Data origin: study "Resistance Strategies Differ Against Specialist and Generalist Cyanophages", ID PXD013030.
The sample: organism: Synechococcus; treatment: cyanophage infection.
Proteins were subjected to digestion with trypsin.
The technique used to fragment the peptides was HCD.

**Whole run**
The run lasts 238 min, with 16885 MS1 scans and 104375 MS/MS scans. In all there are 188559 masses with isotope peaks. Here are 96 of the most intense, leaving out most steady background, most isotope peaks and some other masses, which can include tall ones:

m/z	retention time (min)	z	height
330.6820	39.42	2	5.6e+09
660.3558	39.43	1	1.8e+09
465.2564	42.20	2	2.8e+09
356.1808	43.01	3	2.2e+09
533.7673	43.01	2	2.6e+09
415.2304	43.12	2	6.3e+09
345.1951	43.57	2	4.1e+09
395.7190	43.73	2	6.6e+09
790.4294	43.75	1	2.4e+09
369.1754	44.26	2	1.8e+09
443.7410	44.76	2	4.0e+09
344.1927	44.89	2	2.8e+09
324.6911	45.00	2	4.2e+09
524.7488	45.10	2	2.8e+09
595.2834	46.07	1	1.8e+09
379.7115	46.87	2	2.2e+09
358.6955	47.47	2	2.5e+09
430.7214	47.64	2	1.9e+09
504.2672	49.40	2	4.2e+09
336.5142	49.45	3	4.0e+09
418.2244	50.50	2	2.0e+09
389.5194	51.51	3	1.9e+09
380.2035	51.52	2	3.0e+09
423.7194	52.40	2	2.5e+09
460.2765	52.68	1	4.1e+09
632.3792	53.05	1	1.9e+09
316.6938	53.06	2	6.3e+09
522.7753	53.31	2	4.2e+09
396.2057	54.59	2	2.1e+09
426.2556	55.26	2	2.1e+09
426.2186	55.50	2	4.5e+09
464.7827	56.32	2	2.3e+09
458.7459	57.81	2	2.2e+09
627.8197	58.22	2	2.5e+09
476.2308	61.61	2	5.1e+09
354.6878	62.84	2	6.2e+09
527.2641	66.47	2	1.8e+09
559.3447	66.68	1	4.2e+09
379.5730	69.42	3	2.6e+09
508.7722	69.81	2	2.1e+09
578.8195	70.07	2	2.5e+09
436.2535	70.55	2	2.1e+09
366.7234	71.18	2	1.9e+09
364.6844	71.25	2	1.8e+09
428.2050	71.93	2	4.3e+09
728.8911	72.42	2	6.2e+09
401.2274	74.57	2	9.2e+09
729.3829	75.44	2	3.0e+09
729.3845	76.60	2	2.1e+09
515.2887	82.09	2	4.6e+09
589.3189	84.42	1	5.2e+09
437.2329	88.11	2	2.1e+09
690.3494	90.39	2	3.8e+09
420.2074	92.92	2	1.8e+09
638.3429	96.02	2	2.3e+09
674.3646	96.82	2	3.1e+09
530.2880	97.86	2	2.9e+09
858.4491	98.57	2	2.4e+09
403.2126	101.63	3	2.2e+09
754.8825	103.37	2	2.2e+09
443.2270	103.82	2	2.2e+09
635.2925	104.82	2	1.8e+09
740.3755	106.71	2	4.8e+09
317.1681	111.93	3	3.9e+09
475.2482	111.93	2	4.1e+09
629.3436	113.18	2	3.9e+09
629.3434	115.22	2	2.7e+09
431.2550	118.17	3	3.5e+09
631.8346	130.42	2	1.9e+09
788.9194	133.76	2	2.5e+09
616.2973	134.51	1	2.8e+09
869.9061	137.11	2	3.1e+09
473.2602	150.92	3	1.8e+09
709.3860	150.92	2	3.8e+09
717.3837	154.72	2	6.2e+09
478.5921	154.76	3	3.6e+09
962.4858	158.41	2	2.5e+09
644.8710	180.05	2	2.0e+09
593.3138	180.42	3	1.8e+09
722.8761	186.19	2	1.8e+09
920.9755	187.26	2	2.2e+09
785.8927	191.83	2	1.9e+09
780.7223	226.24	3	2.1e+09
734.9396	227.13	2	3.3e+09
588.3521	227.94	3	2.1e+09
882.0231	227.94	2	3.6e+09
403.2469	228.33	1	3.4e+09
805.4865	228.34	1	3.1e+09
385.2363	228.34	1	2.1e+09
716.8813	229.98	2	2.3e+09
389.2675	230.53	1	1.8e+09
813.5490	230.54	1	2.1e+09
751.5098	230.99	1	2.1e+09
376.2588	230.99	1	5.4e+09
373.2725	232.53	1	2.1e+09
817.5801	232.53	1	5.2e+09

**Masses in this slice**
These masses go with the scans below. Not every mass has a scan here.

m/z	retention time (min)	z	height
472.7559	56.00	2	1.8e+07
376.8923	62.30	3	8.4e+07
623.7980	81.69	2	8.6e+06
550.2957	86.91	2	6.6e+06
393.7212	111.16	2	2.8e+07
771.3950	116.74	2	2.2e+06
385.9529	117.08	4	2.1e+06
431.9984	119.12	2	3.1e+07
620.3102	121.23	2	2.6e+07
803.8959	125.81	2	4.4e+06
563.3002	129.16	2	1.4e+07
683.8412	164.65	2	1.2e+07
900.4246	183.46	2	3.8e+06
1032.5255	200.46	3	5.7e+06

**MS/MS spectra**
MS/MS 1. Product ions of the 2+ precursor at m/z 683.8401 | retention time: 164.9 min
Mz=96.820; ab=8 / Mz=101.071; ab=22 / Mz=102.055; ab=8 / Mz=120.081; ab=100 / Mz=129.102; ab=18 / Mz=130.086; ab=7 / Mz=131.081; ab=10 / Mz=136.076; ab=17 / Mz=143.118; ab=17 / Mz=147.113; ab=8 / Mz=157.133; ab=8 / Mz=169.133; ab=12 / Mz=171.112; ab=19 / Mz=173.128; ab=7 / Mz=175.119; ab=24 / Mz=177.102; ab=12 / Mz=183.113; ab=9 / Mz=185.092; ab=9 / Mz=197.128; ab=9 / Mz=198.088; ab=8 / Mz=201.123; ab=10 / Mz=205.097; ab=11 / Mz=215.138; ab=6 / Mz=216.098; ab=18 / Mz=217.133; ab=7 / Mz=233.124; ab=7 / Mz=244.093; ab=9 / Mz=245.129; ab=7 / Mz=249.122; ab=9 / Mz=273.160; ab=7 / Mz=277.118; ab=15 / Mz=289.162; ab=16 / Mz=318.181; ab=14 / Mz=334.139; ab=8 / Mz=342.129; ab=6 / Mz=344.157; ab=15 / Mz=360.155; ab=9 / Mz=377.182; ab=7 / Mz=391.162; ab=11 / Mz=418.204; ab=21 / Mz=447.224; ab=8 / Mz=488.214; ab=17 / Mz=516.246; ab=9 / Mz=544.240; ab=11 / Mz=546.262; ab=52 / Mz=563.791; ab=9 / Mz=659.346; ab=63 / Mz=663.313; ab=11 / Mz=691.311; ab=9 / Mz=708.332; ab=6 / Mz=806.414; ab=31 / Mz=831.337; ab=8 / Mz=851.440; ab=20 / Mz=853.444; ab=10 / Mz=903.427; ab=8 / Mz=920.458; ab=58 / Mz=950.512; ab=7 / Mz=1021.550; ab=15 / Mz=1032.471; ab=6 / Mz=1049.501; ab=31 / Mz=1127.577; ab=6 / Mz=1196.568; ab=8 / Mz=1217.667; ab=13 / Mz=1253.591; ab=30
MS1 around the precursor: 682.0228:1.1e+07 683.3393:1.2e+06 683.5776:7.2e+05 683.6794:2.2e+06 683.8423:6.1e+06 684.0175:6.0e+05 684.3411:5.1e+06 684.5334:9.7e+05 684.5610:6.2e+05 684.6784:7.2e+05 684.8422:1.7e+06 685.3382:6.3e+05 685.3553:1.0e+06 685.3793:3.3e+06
Peptide call: IGFENFIQENR (confidence 0.99)
Annotated peaks:
| m/z | ion |
|---|---|
| 120.081 | F immonium |
| 659.346 | y5 |
| 920.458 | y7 |
| 546.262 | y4 |
| 806.414 | y6 |
| 1049.501 | y8 |
| 1253.591 | y10 |
| 175.119 | y1 |
| 101.071 | Q immonium |
| 418.204 | y3 |
| 171.112 | b2 |
| 216.098 | internal-EN-CO |
| 143.118 | a2 |
| 289.162 | y2 |
| 277.118 | internal-FE |
| 318.181 | b3 |
| 177.102 | internal-GF-CO |
| 544.240 | b5-NH3 |
| 205.097 | internal-GF |
| 391.162 | internal-FEN |
| 244.093 | internal-EN |
| 249.122 | internal-FE-CO |
| 516.246 | y8-H2O++ |
| 691.311 | b6-NH3 |
| 903.427 | y7-NH3 |
| 102.055 | E immonium |
| 334.139 | internal-GFE |
| 447.224 | b4 |
| 1196.568 | y9 |
| 708.332 | b6 |
| 1032.471 | y8-NH3 |

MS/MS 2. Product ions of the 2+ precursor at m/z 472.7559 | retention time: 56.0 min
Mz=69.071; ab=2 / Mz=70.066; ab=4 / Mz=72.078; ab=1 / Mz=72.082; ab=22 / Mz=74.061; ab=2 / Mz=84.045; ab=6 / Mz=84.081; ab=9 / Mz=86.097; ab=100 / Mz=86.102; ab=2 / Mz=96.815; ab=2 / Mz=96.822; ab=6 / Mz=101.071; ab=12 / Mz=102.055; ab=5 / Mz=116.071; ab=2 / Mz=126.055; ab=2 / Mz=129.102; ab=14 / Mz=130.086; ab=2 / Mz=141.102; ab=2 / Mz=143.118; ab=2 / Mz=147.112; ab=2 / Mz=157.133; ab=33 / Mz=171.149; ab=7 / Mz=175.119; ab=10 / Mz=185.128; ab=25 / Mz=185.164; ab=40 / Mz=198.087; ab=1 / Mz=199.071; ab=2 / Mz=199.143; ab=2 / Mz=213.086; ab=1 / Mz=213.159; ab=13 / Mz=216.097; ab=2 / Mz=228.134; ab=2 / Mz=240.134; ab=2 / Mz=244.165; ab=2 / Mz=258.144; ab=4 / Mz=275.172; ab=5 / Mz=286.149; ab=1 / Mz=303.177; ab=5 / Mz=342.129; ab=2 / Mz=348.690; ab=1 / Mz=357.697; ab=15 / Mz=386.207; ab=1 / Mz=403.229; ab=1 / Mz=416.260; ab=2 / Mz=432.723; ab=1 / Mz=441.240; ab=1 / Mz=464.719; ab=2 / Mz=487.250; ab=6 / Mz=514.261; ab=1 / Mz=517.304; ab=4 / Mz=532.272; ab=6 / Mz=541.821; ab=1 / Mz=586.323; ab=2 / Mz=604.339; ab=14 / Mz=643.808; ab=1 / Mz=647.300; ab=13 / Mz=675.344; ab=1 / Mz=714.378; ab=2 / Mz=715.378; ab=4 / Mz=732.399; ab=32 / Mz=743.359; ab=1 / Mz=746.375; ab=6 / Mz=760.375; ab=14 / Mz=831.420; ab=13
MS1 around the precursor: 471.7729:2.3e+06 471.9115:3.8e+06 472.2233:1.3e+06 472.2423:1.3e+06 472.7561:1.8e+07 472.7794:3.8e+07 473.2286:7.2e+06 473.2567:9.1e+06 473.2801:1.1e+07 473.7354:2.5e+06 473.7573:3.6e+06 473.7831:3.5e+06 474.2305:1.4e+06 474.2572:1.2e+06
Peptide call: IALDEQQK (confidence 0.99)
Annotated peaks:
| m/z | ion |
|---|---|
| 86.097 | L/I immonium |
| 157.133 | a2 |
| 185.128 | b2 |
| 129.102 | y1-H2O |
| 831.420 | y7 |
| 647.300 | y5 |
| 101.071 | Q immonium |
| 84.081 | K-NH3 immonium |
| 84.045 | E-H2O immonium |
| 532.272 | y4 |
| 275.172 | y2 |
| 102.055 | E immonium |
| 258.144 | y2-NH3 |
| 147.112 | y1 |
| 130.086 | y1-NH3 |
| 386.207 | y3-NH3 |
| 743.359 | y6-NH3 |
| 514.261 | y4-H2O |
| 403.229 | y3 |

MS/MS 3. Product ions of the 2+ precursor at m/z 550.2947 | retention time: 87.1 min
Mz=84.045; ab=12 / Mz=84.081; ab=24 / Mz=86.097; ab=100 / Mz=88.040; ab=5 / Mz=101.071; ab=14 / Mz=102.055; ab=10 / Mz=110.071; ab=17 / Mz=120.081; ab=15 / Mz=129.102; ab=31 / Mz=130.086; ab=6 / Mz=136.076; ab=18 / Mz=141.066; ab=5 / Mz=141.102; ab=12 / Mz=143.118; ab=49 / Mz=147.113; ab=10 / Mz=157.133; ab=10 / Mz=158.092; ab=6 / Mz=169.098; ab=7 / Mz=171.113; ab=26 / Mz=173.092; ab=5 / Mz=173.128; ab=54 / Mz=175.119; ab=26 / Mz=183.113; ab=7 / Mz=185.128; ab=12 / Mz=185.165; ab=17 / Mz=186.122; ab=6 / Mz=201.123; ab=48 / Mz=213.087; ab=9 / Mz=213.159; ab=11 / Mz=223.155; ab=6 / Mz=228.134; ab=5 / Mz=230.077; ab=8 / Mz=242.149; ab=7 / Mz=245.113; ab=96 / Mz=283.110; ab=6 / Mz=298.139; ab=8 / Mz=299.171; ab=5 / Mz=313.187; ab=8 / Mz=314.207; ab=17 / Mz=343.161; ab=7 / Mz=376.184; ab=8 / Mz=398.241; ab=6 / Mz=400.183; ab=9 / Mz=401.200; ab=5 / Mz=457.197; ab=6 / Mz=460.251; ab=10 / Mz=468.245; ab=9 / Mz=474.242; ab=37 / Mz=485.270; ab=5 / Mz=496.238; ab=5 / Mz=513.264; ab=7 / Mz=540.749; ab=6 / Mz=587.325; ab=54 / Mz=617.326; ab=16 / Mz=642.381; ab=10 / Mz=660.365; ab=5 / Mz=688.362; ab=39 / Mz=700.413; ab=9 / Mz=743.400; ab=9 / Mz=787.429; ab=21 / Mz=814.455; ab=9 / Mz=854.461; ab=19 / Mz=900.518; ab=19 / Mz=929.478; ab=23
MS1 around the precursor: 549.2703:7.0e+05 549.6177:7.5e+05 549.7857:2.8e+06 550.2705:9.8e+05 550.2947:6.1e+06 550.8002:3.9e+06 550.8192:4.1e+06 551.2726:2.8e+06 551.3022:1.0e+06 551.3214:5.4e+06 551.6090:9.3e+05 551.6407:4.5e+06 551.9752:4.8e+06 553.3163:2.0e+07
Peptide call: AVDNILGQNR (confidence 0.99)
Annotated peaks:
| m/z | ion |
|---|---|
| 86.097 | L/I immonium |
| 587.325 | y5 |
| 143.118 | a2 |
| 474.242 | y4 |
| 175.119 | y1 |
| 171.113 | b2 |
| 929.478 | y8 |
| 101.071 | Q immonium |
| 84.045 | Q-NH3 immonium |
| 814.455 | y7 |
| 700.413 | y6 |
| 400.183 | b4 |
| 343.161 | internal-DNI |
| 513.264 | b5 |
| 398.241 | internal-NILG |
| 158.092 | y1-NH3 |
| 496.238 | b5-NH3 |
| 299.171 | internal-LGQ |
| 88.040 | D immonium |
| 485.270 | a5 |

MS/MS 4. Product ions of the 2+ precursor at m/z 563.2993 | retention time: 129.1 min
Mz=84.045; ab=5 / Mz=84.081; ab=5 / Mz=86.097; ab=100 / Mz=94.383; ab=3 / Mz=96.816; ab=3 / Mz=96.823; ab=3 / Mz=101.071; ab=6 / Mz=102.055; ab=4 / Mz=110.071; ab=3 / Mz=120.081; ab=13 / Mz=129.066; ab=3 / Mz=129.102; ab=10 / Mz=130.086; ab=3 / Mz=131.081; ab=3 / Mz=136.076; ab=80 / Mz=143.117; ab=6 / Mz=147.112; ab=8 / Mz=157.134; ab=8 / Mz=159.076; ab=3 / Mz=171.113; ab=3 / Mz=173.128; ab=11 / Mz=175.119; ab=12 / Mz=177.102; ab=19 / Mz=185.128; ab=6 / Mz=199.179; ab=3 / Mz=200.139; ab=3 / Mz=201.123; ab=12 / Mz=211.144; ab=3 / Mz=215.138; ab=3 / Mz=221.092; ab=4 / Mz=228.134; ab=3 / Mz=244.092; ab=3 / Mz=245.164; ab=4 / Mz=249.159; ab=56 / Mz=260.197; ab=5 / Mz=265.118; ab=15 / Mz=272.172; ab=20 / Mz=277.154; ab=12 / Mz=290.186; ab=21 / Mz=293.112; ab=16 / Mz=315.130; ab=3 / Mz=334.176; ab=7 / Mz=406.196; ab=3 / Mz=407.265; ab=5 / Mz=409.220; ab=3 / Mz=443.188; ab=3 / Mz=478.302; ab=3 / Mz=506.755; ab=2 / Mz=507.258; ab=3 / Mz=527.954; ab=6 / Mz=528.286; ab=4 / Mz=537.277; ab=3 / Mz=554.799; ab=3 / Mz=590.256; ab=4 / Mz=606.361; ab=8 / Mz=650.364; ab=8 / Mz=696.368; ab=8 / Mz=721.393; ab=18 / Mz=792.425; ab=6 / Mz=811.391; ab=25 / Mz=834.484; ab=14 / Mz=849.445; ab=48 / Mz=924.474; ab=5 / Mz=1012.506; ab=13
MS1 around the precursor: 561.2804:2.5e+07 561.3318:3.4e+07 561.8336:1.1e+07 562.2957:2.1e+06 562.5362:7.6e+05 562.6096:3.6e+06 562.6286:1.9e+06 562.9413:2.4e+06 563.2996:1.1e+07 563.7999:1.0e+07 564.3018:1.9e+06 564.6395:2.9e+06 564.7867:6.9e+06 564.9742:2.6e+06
Peptide call: IYGADGAAFLK (confidence 0.99)
Annotated peaks:
| m/z | ion |
|---|---|
| 86.097 | L/I immonium |
| 136.076 | Y immonium |
| 249.159 | a2 |
| 849.445 | y9 |
| 721.393 | y7 |
| 120.081 | F immonium |
| 1012.506 | y10 |
| 277.154 | b2 |
| 129.102 | y1-H2O |
| 147.112 | y1 |
| 606.361 | y6 |
| 334.176 | b3 |
| 101.071 | internal-GA-CO |
| 792.425 | y8 |
| 407.265 | y3 |
| 260.197 | y2 |
| 84.081 | K-NH3 immonium |
| 221.092 | internal-YG |
| 130.086 | y1-NH3 |
| 478.302 | y4 |
| 244.092 | internal-GAD |
| 129.066 | internal-GA |
| 315.130 | internal-ADGA |
| 507.258 | y10++ isotope |
| 506.755 | y10++ |

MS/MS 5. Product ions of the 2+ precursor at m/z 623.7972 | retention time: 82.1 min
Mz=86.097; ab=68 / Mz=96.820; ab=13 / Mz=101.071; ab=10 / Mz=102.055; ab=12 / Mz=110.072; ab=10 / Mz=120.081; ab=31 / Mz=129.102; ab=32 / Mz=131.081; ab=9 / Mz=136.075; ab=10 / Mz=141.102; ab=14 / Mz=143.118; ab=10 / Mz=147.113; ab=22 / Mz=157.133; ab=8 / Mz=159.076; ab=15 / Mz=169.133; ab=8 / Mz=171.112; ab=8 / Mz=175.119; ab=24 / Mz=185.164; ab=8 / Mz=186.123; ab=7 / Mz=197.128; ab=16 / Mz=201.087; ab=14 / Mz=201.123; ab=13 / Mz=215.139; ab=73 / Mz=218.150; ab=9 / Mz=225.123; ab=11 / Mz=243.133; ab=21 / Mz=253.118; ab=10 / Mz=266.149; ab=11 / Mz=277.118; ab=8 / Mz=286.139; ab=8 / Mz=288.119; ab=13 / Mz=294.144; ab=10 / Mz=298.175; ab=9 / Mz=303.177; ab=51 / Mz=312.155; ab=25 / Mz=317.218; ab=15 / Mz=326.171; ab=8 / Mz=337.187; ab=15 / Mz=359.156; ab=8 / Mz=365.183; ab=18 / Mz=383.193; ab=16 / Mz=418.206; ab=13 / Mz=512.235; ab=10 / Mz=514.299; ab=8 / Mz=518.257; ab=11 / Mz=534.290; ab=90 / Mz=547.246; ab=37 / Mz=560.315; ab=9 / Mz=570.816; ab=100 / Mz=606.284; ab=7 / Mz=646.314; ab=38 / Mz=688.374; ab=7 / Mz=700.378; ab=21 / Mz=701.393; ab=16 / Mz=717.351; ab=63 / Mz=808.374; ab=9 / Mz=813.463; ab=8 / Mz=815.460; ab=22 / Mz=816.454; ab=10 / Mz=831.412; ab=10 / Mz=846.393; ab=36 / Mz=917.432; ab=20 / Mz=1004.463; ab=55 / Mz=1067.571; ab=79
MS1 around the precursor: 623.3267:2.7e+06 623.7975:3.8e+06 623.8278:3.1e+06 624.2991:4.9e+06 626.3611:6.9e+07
Peptide call: ELSAEAVEDQR (confidence 0.99)
Annotated peaks:
| m/z | ion |
|---|---|
| 215.139 | a2 |
| 86.097 | L/I immonium |
| 717.351 | y6 |
| 1004.463 | y9 |
| 303.177 | y2 |
| 646.314 | y5 |
| 547.246 | y4 |
| 846.393 | y7 |
| 312.155 | b3-H2O |
| 175.119 | y1 |
| 243.133 | b2 |
| 917.432 | y8 |
| 383.193 | b4-H2O |
| 159.076 | internal-SA |
| 201.087 | internal-AE |
| 288.119 | internal-SAE |
| 418.206 | y3 |
| 201.123 | internal-LS |
| 102.055 | a1 |
| 225.123 | b2-H2O |
| 512.235 | b5-H2O |
| 143.118 | internal-AV-CO |
| 101.071 | Q immonium |
| 131.081 | internal-SA-CO |
| 359.156 | internal-SAEA |
| 171.112 | internal-AV |

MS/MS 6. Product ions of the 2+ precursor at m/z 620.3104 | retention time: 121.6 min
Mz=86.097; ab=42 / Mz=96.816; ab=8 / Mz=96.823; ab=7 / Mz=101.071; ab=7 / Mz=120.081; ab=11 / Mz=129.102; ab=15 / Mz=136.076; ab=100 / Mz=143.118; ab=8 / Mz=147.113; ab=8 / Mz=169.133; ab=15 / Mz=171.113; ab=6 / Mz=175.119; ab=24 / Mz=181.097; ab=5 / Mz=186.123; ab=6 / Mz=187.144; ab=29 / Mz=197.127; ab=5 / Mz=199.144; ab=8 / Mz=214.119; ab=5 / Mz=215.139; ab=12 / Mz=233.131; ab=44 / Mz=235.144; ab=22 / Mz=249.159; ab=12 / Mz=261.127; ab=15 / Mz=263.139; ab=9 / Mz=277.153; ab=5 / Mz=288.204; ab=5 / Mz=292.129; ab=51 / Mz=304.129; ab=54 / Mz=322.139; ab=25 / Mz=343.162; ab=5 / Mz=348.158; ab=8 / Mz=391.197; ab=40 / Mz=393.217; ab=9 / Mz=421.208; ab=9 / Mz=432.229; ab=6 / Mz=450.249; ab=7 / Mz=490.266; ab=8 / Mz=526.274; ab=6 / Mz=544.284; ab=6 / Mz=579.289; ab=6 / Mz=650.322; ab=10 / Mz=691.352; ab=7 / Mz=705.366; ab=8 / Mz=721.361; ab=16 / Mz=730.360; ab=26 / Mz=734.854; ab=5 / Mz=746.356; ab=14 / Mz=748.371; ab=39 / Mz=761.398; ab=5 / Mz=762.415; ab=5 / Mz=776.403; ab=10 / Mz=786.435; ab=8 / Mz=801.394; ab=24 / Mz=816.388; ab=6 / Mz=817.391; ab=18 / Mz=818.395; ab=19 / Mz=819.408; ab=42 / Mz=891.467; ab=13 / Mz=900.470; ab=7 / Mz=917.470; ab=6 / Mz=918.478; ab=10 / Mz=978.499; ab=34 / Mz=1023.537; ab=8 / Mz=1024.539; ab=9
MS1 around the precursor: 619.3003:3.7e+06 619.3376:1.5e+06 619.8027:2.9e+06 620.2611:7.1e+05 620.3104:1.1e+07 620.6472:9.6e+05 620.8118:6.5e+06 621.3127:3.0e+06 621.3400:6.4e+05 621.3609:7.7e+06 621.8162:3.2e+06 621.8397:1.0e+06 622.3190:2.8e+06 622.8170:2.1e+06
Peptide call: M[Oxidation]ISGLAAEGFAR as its M+1 isotope (confidence 0.90)
Annotated peaks:
| m/z | ion |
|---|---|
| 233.131 | a2 |
| 86.097 | L/I immonium |
| 978.499 | y10 |
| 175.119 | y1 |
| 721.361 | y7 |
| 261.127 | b2 |
| 891.467 | y9 |
| 120.081 | F immonium |
| 650.322 | y6 |
| 348.158 | b3 |
| 450.249 | y4 |
| 579.289 | y5 |
| 197.127 | b2-CH4SO |

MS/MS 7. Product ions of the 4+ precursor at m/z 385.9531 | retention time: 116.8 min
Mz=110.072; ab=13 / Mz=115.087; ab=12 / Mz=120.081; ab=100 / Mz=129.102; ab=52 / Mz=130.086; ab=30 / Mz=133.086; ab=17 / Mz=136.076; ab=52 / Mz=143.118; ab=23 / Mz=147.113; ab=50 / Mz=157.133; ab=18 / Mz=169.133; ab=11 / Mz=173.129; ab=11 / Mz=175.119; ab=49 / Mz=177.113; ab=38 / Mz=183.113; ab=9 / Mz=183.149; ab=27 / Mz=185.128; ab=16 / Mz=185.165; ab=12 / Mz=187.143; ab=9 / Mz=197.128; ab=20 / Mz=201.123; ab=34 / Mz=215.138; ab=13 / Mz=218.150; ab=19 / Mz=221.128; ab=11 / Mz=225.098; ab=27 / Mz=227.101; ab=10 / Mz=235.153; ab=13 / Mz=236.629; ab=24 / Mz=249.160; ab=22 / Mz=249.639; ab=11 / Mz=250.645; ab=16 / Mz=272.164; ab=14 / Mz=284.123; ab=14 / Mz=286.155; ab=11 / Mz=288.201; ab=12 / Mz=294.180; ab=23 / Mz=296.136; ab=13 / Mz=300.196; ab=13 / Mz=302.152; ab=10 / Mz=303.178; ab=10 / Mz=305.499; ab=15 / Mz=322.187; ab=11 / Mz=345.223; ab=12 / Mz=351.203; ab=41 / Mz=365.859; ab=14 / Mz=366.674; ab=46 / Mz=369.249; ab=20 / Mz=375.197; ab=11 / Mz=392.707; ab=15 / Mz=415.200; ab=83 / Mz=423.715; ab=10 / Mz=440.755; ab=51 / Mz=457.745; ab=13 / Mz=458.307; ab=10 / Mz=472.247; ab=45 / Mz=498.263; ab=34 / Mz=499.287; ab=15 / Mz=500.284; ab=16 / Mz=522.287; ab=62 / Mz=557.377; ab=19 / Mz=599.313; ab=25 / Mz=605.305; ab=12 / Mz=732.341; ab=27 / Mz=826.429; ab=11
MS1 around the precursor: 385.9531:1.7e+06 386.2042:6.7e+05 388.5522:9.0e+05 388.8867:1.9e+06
Peptide call: SHAIHGEPITFGFK (confidence 0.99)
Annotated peaks:
| m/z | ion |
|---|---|
| 120.081 | F immonium |
| 415.200 | b8++ |
| 129.102 | y1-H2O |
| 147.113 | y1 |
| 366.674 | b7++ |
| 351.203 | y3 |
| 130.086 | y1-NH3 |
| 225.098 | b2 |
| 732.341 | b7 |
| 599.313 | y5 |
| 294.180 | y2 |
| 284.123 | internal-GEP |
| 110.072 | H immonium |
| 296.136 | b3 |
| 322.187 | internal-HAI |
| 249.639 | y4++ |
| 302.152 | b6++ |

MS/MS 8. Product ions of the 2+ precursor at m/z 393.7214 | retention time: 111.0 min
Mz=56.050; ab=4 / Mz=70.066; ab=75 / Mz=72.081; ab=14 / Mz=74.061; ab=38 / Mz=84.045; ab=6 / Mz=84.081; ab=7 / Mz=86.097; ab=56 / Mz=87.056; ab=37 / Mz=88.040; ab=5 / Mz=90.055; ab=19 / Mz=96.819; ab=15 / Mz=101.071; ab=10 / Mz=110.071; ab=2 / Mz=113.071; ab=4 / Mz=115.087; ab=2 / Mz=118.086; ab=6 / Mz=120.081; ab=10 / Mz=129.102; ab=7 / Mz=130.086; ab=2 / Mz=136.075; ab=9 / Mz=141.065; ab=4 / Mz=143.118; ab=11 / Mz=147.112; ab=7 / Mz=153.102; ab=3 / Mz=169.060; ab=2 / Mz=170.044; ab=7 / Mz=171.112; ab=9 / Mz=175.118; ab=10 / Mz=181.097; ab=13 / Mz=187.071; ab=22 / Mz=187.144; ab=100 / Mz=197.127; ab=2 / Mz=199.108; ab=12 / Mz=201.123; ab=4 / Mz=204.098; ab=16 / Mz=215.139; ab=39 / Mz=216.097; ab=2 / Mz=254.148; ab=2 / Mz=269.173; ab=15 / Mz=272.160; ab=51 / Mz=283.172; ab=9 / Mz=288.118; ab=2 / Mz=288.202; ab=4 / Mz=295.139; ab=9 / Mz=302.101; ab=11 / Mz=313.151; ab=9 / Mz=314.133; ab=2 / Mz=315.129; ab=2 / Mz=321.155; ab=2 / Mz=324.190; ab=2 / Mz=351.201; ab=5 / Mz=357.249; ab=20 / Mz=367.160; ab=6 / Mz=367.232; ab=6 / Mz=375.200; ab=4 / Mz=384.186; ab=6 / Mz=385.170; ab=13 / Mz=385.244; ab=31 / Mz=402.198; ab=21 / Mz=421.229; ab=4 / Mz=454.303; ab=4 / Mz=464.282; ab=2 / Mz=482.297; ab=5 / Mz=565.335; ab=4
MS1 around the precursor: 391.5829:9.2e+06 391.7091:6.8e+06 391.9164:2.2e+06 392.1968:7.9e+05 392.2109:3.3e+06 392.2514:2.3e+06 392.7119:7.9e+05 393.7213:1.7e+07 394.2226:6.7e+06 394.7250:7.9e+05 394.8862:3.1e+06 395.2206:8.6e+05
Peptide call: TLGLPTNA (confidence 0.99)
Annotated peaks:
| m/z | ion |
|---|---|
| 187.144 | a2 |
| 70.066 | P immonium |
| 86.097 | L/I immonium |
| 272.160 | b3 |
| 215.139 | b2 |
| 74.061 | a1 |
| 87.056 | N immonium |
| 385.244 | b4 |
| 187.071 | y2-NH3 |
| 402.198 | y4 |
| 357.249 | a4 |
| 90.055 | y1 |
| 204.098 | y2 |
| 181.097 | internal-PT-H2O |
| 385.170 | y4-NH3 |
| 199.108 | internal-PT |
| 143.118 | internal-LG-CO |
| 295.139 | internal-PTN-H2O |
| 313.151 | internal-PTN |
| 171.112 | internal-LG |
| 384.186 | y4-H2O |
| 367.232 | b4-H2O |
| 482.297 | b5 |
| 454.303 | a5 |
| 565.335 | b6-H2O |
| 288.118 | y3-NH3 |
| 464.282 | b5-H2O |
| 197.127 | b2-H2O |
| 216.097 | internal-TN |
| 254.148 | b3-H2O |

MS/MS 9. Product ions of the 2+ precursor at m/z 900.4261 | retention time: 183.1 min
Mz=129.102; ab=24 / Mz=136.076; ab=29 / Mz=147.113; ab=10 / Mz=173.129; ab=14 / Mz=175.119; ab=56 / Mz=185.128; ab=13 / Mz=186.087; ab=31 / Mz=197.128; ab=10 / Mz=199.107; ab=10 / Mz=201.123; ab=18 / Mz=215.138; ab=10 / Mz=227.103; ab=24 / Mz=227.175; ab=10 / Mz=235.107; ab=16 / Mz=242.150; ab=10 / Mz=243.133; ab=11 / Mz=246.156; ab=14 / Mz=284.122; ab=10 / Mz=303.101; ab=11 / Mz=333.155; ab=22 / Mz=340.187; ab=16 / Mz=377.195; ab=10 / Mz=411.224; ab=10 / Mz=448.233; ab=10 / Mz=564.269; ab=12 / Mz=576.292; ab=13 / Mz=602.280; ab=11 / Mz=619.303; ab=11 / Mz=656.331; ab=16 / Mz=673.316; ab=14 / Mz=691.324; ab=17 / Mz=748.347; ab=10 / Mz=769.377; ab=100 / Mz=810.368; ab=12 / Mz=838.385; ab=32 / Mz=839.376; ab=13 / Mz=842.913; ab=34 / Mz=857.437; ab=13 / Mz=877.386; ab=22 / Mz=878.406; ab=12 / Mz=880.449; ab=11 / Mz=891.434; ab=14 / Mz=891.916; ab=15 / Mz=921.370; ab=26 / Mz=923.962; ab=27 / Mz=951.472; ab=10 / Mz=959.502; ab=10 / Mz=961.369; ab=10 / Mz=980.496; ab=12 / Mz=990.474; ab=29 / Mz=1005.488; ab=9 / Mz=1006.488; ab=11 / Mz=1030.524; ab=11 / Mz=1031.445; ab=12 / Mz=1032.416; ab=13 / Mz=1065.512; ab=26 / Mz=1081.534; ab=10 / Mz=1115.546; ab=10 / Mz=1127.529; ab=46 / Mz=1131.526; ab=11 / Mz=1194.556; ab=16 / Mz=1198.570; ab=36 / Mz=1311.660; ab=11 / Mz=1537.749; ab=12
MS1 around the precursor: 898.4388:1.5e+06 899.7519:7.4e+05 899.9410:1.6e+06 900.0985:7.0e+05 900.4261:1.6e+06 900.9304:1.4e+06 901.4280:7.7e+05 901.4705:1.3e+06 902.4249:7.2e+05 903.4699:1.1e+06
Peptide call: DFPELAHLEESELDR (confidence 0.99)
Annotated peaks:
| m/z | ion |
|---|---|
| 769.377 | y13++ |
| 175.119 | y1 |
| 1127.529 | y9 |
| 1198.570 | y10 |
| 842.913 | y14++ |
| 990.474 | y8 |
| 227.103 | internal-PE |
| 877.386 | y7 |
| 235.107 | a2 |
| 656.331 | y11++ |
| 340.187 | internal-PEL |
| 891.916 | prec-NH3++ |
| 673.316 | b6 |
| 185.128 | internal-LA |
| 1537.749 | y13 |
| 564.269 | y9++ |
| 1311.660 | y11 |
| 619.303 | y5 |
| 243.133 | internal-EL |
| 602.280 | b5 |
| 215.138 | internal-EL-CO |
| 411.224 | internal-PELA |
| 199.107 | internal-PE-CO |
| 748.347 | y6 |

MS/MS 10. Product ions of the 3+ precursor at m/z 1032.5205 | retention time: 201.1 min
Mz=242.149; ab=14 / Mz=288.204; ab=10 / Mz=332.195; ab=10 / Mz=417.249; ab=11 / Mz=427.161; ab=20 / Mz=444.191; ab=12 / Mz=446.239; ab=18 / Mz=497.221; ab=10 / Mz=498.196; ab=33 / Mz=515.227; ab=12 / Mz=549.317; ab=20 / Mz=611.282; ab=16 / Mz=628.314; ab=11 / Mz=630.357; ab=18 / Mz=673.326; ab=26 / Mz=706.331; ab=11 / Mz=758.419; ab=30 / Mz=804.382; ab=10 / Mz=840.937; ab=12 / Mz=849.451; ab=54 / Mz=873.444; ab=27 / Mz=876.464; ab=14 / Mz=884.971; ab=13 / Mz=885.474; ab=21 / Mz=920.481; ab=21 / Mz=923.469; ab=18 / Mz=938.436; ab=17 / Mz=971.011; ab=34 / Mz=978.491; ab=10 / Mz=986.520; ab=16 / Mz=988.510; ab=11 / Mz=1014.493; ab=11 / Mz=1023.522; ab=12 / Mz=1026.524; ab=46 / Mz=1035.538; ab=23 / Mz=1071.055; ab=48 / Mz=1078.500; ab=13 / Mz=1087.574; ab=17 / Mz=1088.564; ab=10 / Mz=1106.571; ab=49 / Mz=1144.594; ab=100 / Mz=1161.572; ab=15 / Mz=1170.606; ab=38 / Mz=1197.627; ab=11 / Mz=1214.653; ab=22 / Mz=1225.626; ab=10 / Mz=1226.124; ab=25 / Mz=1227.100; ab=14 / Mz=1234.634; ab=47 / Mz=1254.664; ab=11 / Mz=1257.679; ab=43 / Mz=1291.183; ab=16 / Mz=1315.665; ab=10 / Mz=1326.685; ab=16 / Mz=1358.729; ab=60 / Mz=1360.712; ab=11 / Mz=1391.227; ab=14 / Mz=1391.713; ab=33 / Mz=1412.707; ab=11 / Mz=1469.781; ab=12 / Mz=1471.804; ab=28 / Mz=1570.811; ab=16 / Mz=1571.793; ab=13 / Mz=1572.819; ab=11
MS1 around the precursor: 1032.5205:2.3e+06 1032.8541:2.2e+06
Peptide call: QWEAIQQAAETAAPPVLLNRDEDFINR (confidence 0.99)
Annotated peaks:
| m/z | ion |
|---|---|
| 849.451 | y14++ |
| 1106.571 | y20++ |
| 1071.055 | y19++ |
| 1234.634 | y22++ |
| 1026.524 | prec-H2O+++ |
| 1170.606 | y21++ |
| 971.011 | y17++ |
| 498.196 | b4-NH3 |
| 1226.124 | y22-NH3++ |
| 1035.538 | y18++ |
| 885.474 | y15++ isotope |
| 920.481 | y16++ |
| 549.317 | y4 |
| 427.161 | b3-NH3 |
| 938.436 | b8-NH3 |
| 611.282 | b5-NH3 |
| 1326.685 | y24++ |
| 1291.183 | y23++ |
| 242.149 | internal-IQ |
| 1391.227 | y25++ |
| 876.464 | y15-NH3++ |
| 884.971 | y15++ |
| 840.937 | y14-NH3++ |
| 515.227 | b4 |
| 444.191 | b3 |
| 628.314 | b5 |
| 1225.626 | y22-H2O++ |
| 497.221 | b4-H2O |

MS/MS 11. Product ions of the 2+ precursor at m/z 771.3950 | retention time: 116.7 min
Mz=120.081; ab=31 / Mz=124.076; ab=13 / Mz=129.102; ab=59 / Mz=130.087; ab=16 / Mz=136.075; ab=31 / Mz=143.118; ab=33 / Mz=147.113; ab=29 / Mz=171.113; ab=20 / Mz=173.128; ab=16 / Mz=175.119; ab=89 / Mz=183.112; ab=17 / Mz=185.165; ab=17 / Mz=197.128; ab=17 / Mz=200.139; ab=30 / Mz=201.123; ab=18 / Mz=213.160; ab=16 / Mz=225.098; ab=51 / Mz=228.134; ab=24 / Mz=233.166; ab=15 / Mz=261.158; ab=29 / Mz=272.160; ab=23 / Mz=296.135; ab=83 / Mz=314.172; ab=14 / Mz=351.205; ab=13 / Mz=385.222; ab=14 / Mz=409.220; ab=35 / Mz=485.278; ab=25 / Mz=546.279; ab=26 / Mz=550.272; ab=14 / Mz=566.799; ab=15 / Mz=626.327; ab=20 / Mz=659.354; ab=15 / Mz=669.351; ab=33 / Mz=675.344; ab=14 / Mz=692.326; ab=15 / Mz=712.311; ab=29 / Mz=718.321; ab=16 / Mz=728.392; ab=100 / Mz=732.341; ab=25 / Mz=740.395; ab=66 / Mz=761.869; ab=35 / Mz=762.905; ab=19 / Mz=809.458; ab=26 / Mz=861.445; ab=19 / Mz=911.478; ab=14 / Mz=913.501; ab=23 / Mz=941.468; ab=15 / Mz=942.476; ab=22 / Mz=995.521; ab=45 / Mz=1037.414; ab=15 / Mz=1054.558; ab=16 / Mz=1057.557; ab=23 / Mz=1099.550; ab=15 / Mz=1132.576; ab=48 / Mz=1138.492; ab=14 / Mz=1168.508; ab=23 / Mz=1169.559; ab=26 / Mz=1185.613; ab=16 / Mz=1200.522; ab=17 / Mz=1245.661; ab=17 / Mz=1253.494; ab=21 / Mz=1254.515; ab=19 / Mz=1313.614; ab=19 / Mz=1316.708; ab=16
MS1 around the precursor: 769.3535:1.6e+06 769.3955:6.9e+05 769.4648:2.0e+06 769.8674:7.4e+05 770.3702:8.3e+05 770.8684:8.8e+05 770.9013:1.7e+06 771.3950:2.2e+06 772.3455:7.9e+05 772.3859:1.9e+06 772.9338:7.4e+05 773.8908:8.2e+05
Peptide call: SHAIHGEPITFGFK as its M+1 isotope (confidence 0.90)
Annotated peaks:
| m/z | ion |
|---|---|
| 296.135 | b3 |
| 129.102 | y1-H2O |
| 225.098 | b2 |
| 1132.576 | y10 |
| 995.521 | y9 |
| 409.220 | b4 |
| 120.081 | F immonium |
| 147.113 | y1 |
| 546.279 | b5 |
| 809.458 | y7 |
| 732.341 | b7 |
| 942.476 | b9 |
| 1245.661 | y11 |
| 1316.708 | y12 |
| 130.087 | y1-NH3 |
| 566.799 | y10++ |
| 351.205 | y3 |

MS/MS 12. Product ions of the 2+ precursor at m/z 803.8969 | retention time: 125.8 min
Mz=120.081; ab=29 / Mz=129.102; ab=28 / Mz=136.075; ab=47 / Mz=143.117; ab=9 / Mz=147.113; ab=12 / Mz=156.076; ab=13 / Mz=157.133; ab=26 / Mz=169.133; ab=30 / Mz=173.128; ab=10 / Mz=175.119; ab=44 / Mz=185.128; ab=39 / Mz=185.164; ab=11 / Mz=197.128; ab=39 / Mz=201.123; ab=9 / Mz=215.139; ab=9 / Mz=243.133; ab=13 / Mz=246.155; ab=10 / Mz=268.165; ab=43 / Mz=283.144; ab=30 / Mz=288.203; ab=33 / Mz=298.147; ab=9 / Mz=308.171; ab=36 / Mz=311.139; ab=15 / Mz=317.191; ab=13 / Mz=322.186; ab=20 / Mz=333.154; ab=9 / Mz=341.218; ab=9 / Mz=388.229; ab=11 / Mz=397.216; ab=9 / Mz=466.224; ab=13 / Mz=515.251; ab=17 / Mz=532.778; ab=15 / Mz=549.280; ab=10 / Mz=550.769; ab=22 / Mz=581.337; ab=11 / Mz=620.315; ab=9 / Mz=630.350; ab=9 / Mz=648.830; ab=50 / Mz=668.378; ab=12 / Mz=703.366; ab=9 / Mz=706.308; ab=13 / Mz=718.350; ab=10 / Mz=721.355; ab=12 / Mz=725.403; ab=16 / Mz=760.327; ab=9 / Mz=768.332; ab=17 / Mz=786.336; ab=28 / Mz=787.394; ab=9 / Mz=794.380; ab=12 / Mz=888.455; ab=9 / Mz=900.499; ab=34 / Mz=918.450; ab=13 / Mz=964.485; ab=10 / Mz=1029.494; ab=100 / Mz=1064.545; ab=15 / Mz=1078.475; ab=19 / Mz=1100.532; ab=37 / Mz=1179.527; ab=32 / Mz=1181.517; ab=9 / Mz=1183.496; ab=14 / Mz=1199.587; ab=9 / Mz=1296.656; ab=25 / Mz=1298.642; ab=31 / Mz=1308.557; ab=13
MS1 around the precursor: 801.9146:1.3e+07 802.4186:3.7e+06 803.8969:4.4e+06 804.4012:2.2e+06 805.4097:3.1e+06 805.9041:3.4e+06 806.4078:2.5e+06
Peptide call: YFPVAPNDTAQDIR (confidence 0.99)
Annotated peaks:
| m/z | ion |
|---|---|
| 1029.494 | y9 |
| 648.830 | y12++ |
| 136.075 | Y immonium |
| 175.119 | y1 |
| 268.165 | internal-PVA |
| 1100.532 | y10 |
| 288.203 | y2 |
| 283.144 | a2 |
| 120.081 | F immonium |
| 1296.656 | y12 |
| 550.769 | y10++ |
| 515.251 | y9++ |
| 311.139 | b2 |
| 703.366 | y6 |

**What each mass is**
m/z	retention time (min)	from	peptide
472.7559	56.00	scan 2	IALDEQQK
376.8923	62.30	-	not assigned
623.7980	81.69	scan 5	ELSAEAVEDQR
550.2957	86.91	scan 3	AVDNILGQNR
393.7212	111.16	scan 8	TLGLPTNA
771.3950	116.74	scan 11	SHAIHGEPITFGFK as its M+1 isotope
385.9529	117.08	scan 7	SHAIHGEPITFGFK
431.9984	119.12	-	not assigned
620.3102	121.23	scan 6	M[Oxidation]ISGLAAEGFAR as its M+1 isotope
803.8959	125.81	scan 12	YFPVAPNDTAQDIR
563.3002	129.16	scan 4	IYGADGAAFLK
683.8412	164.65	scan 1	IGFENFIQENR
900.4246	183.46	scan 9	DFPELAHLEESELDR
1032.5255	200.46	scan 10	QWEAIQQAAETAAPPVLLNRDEDFINR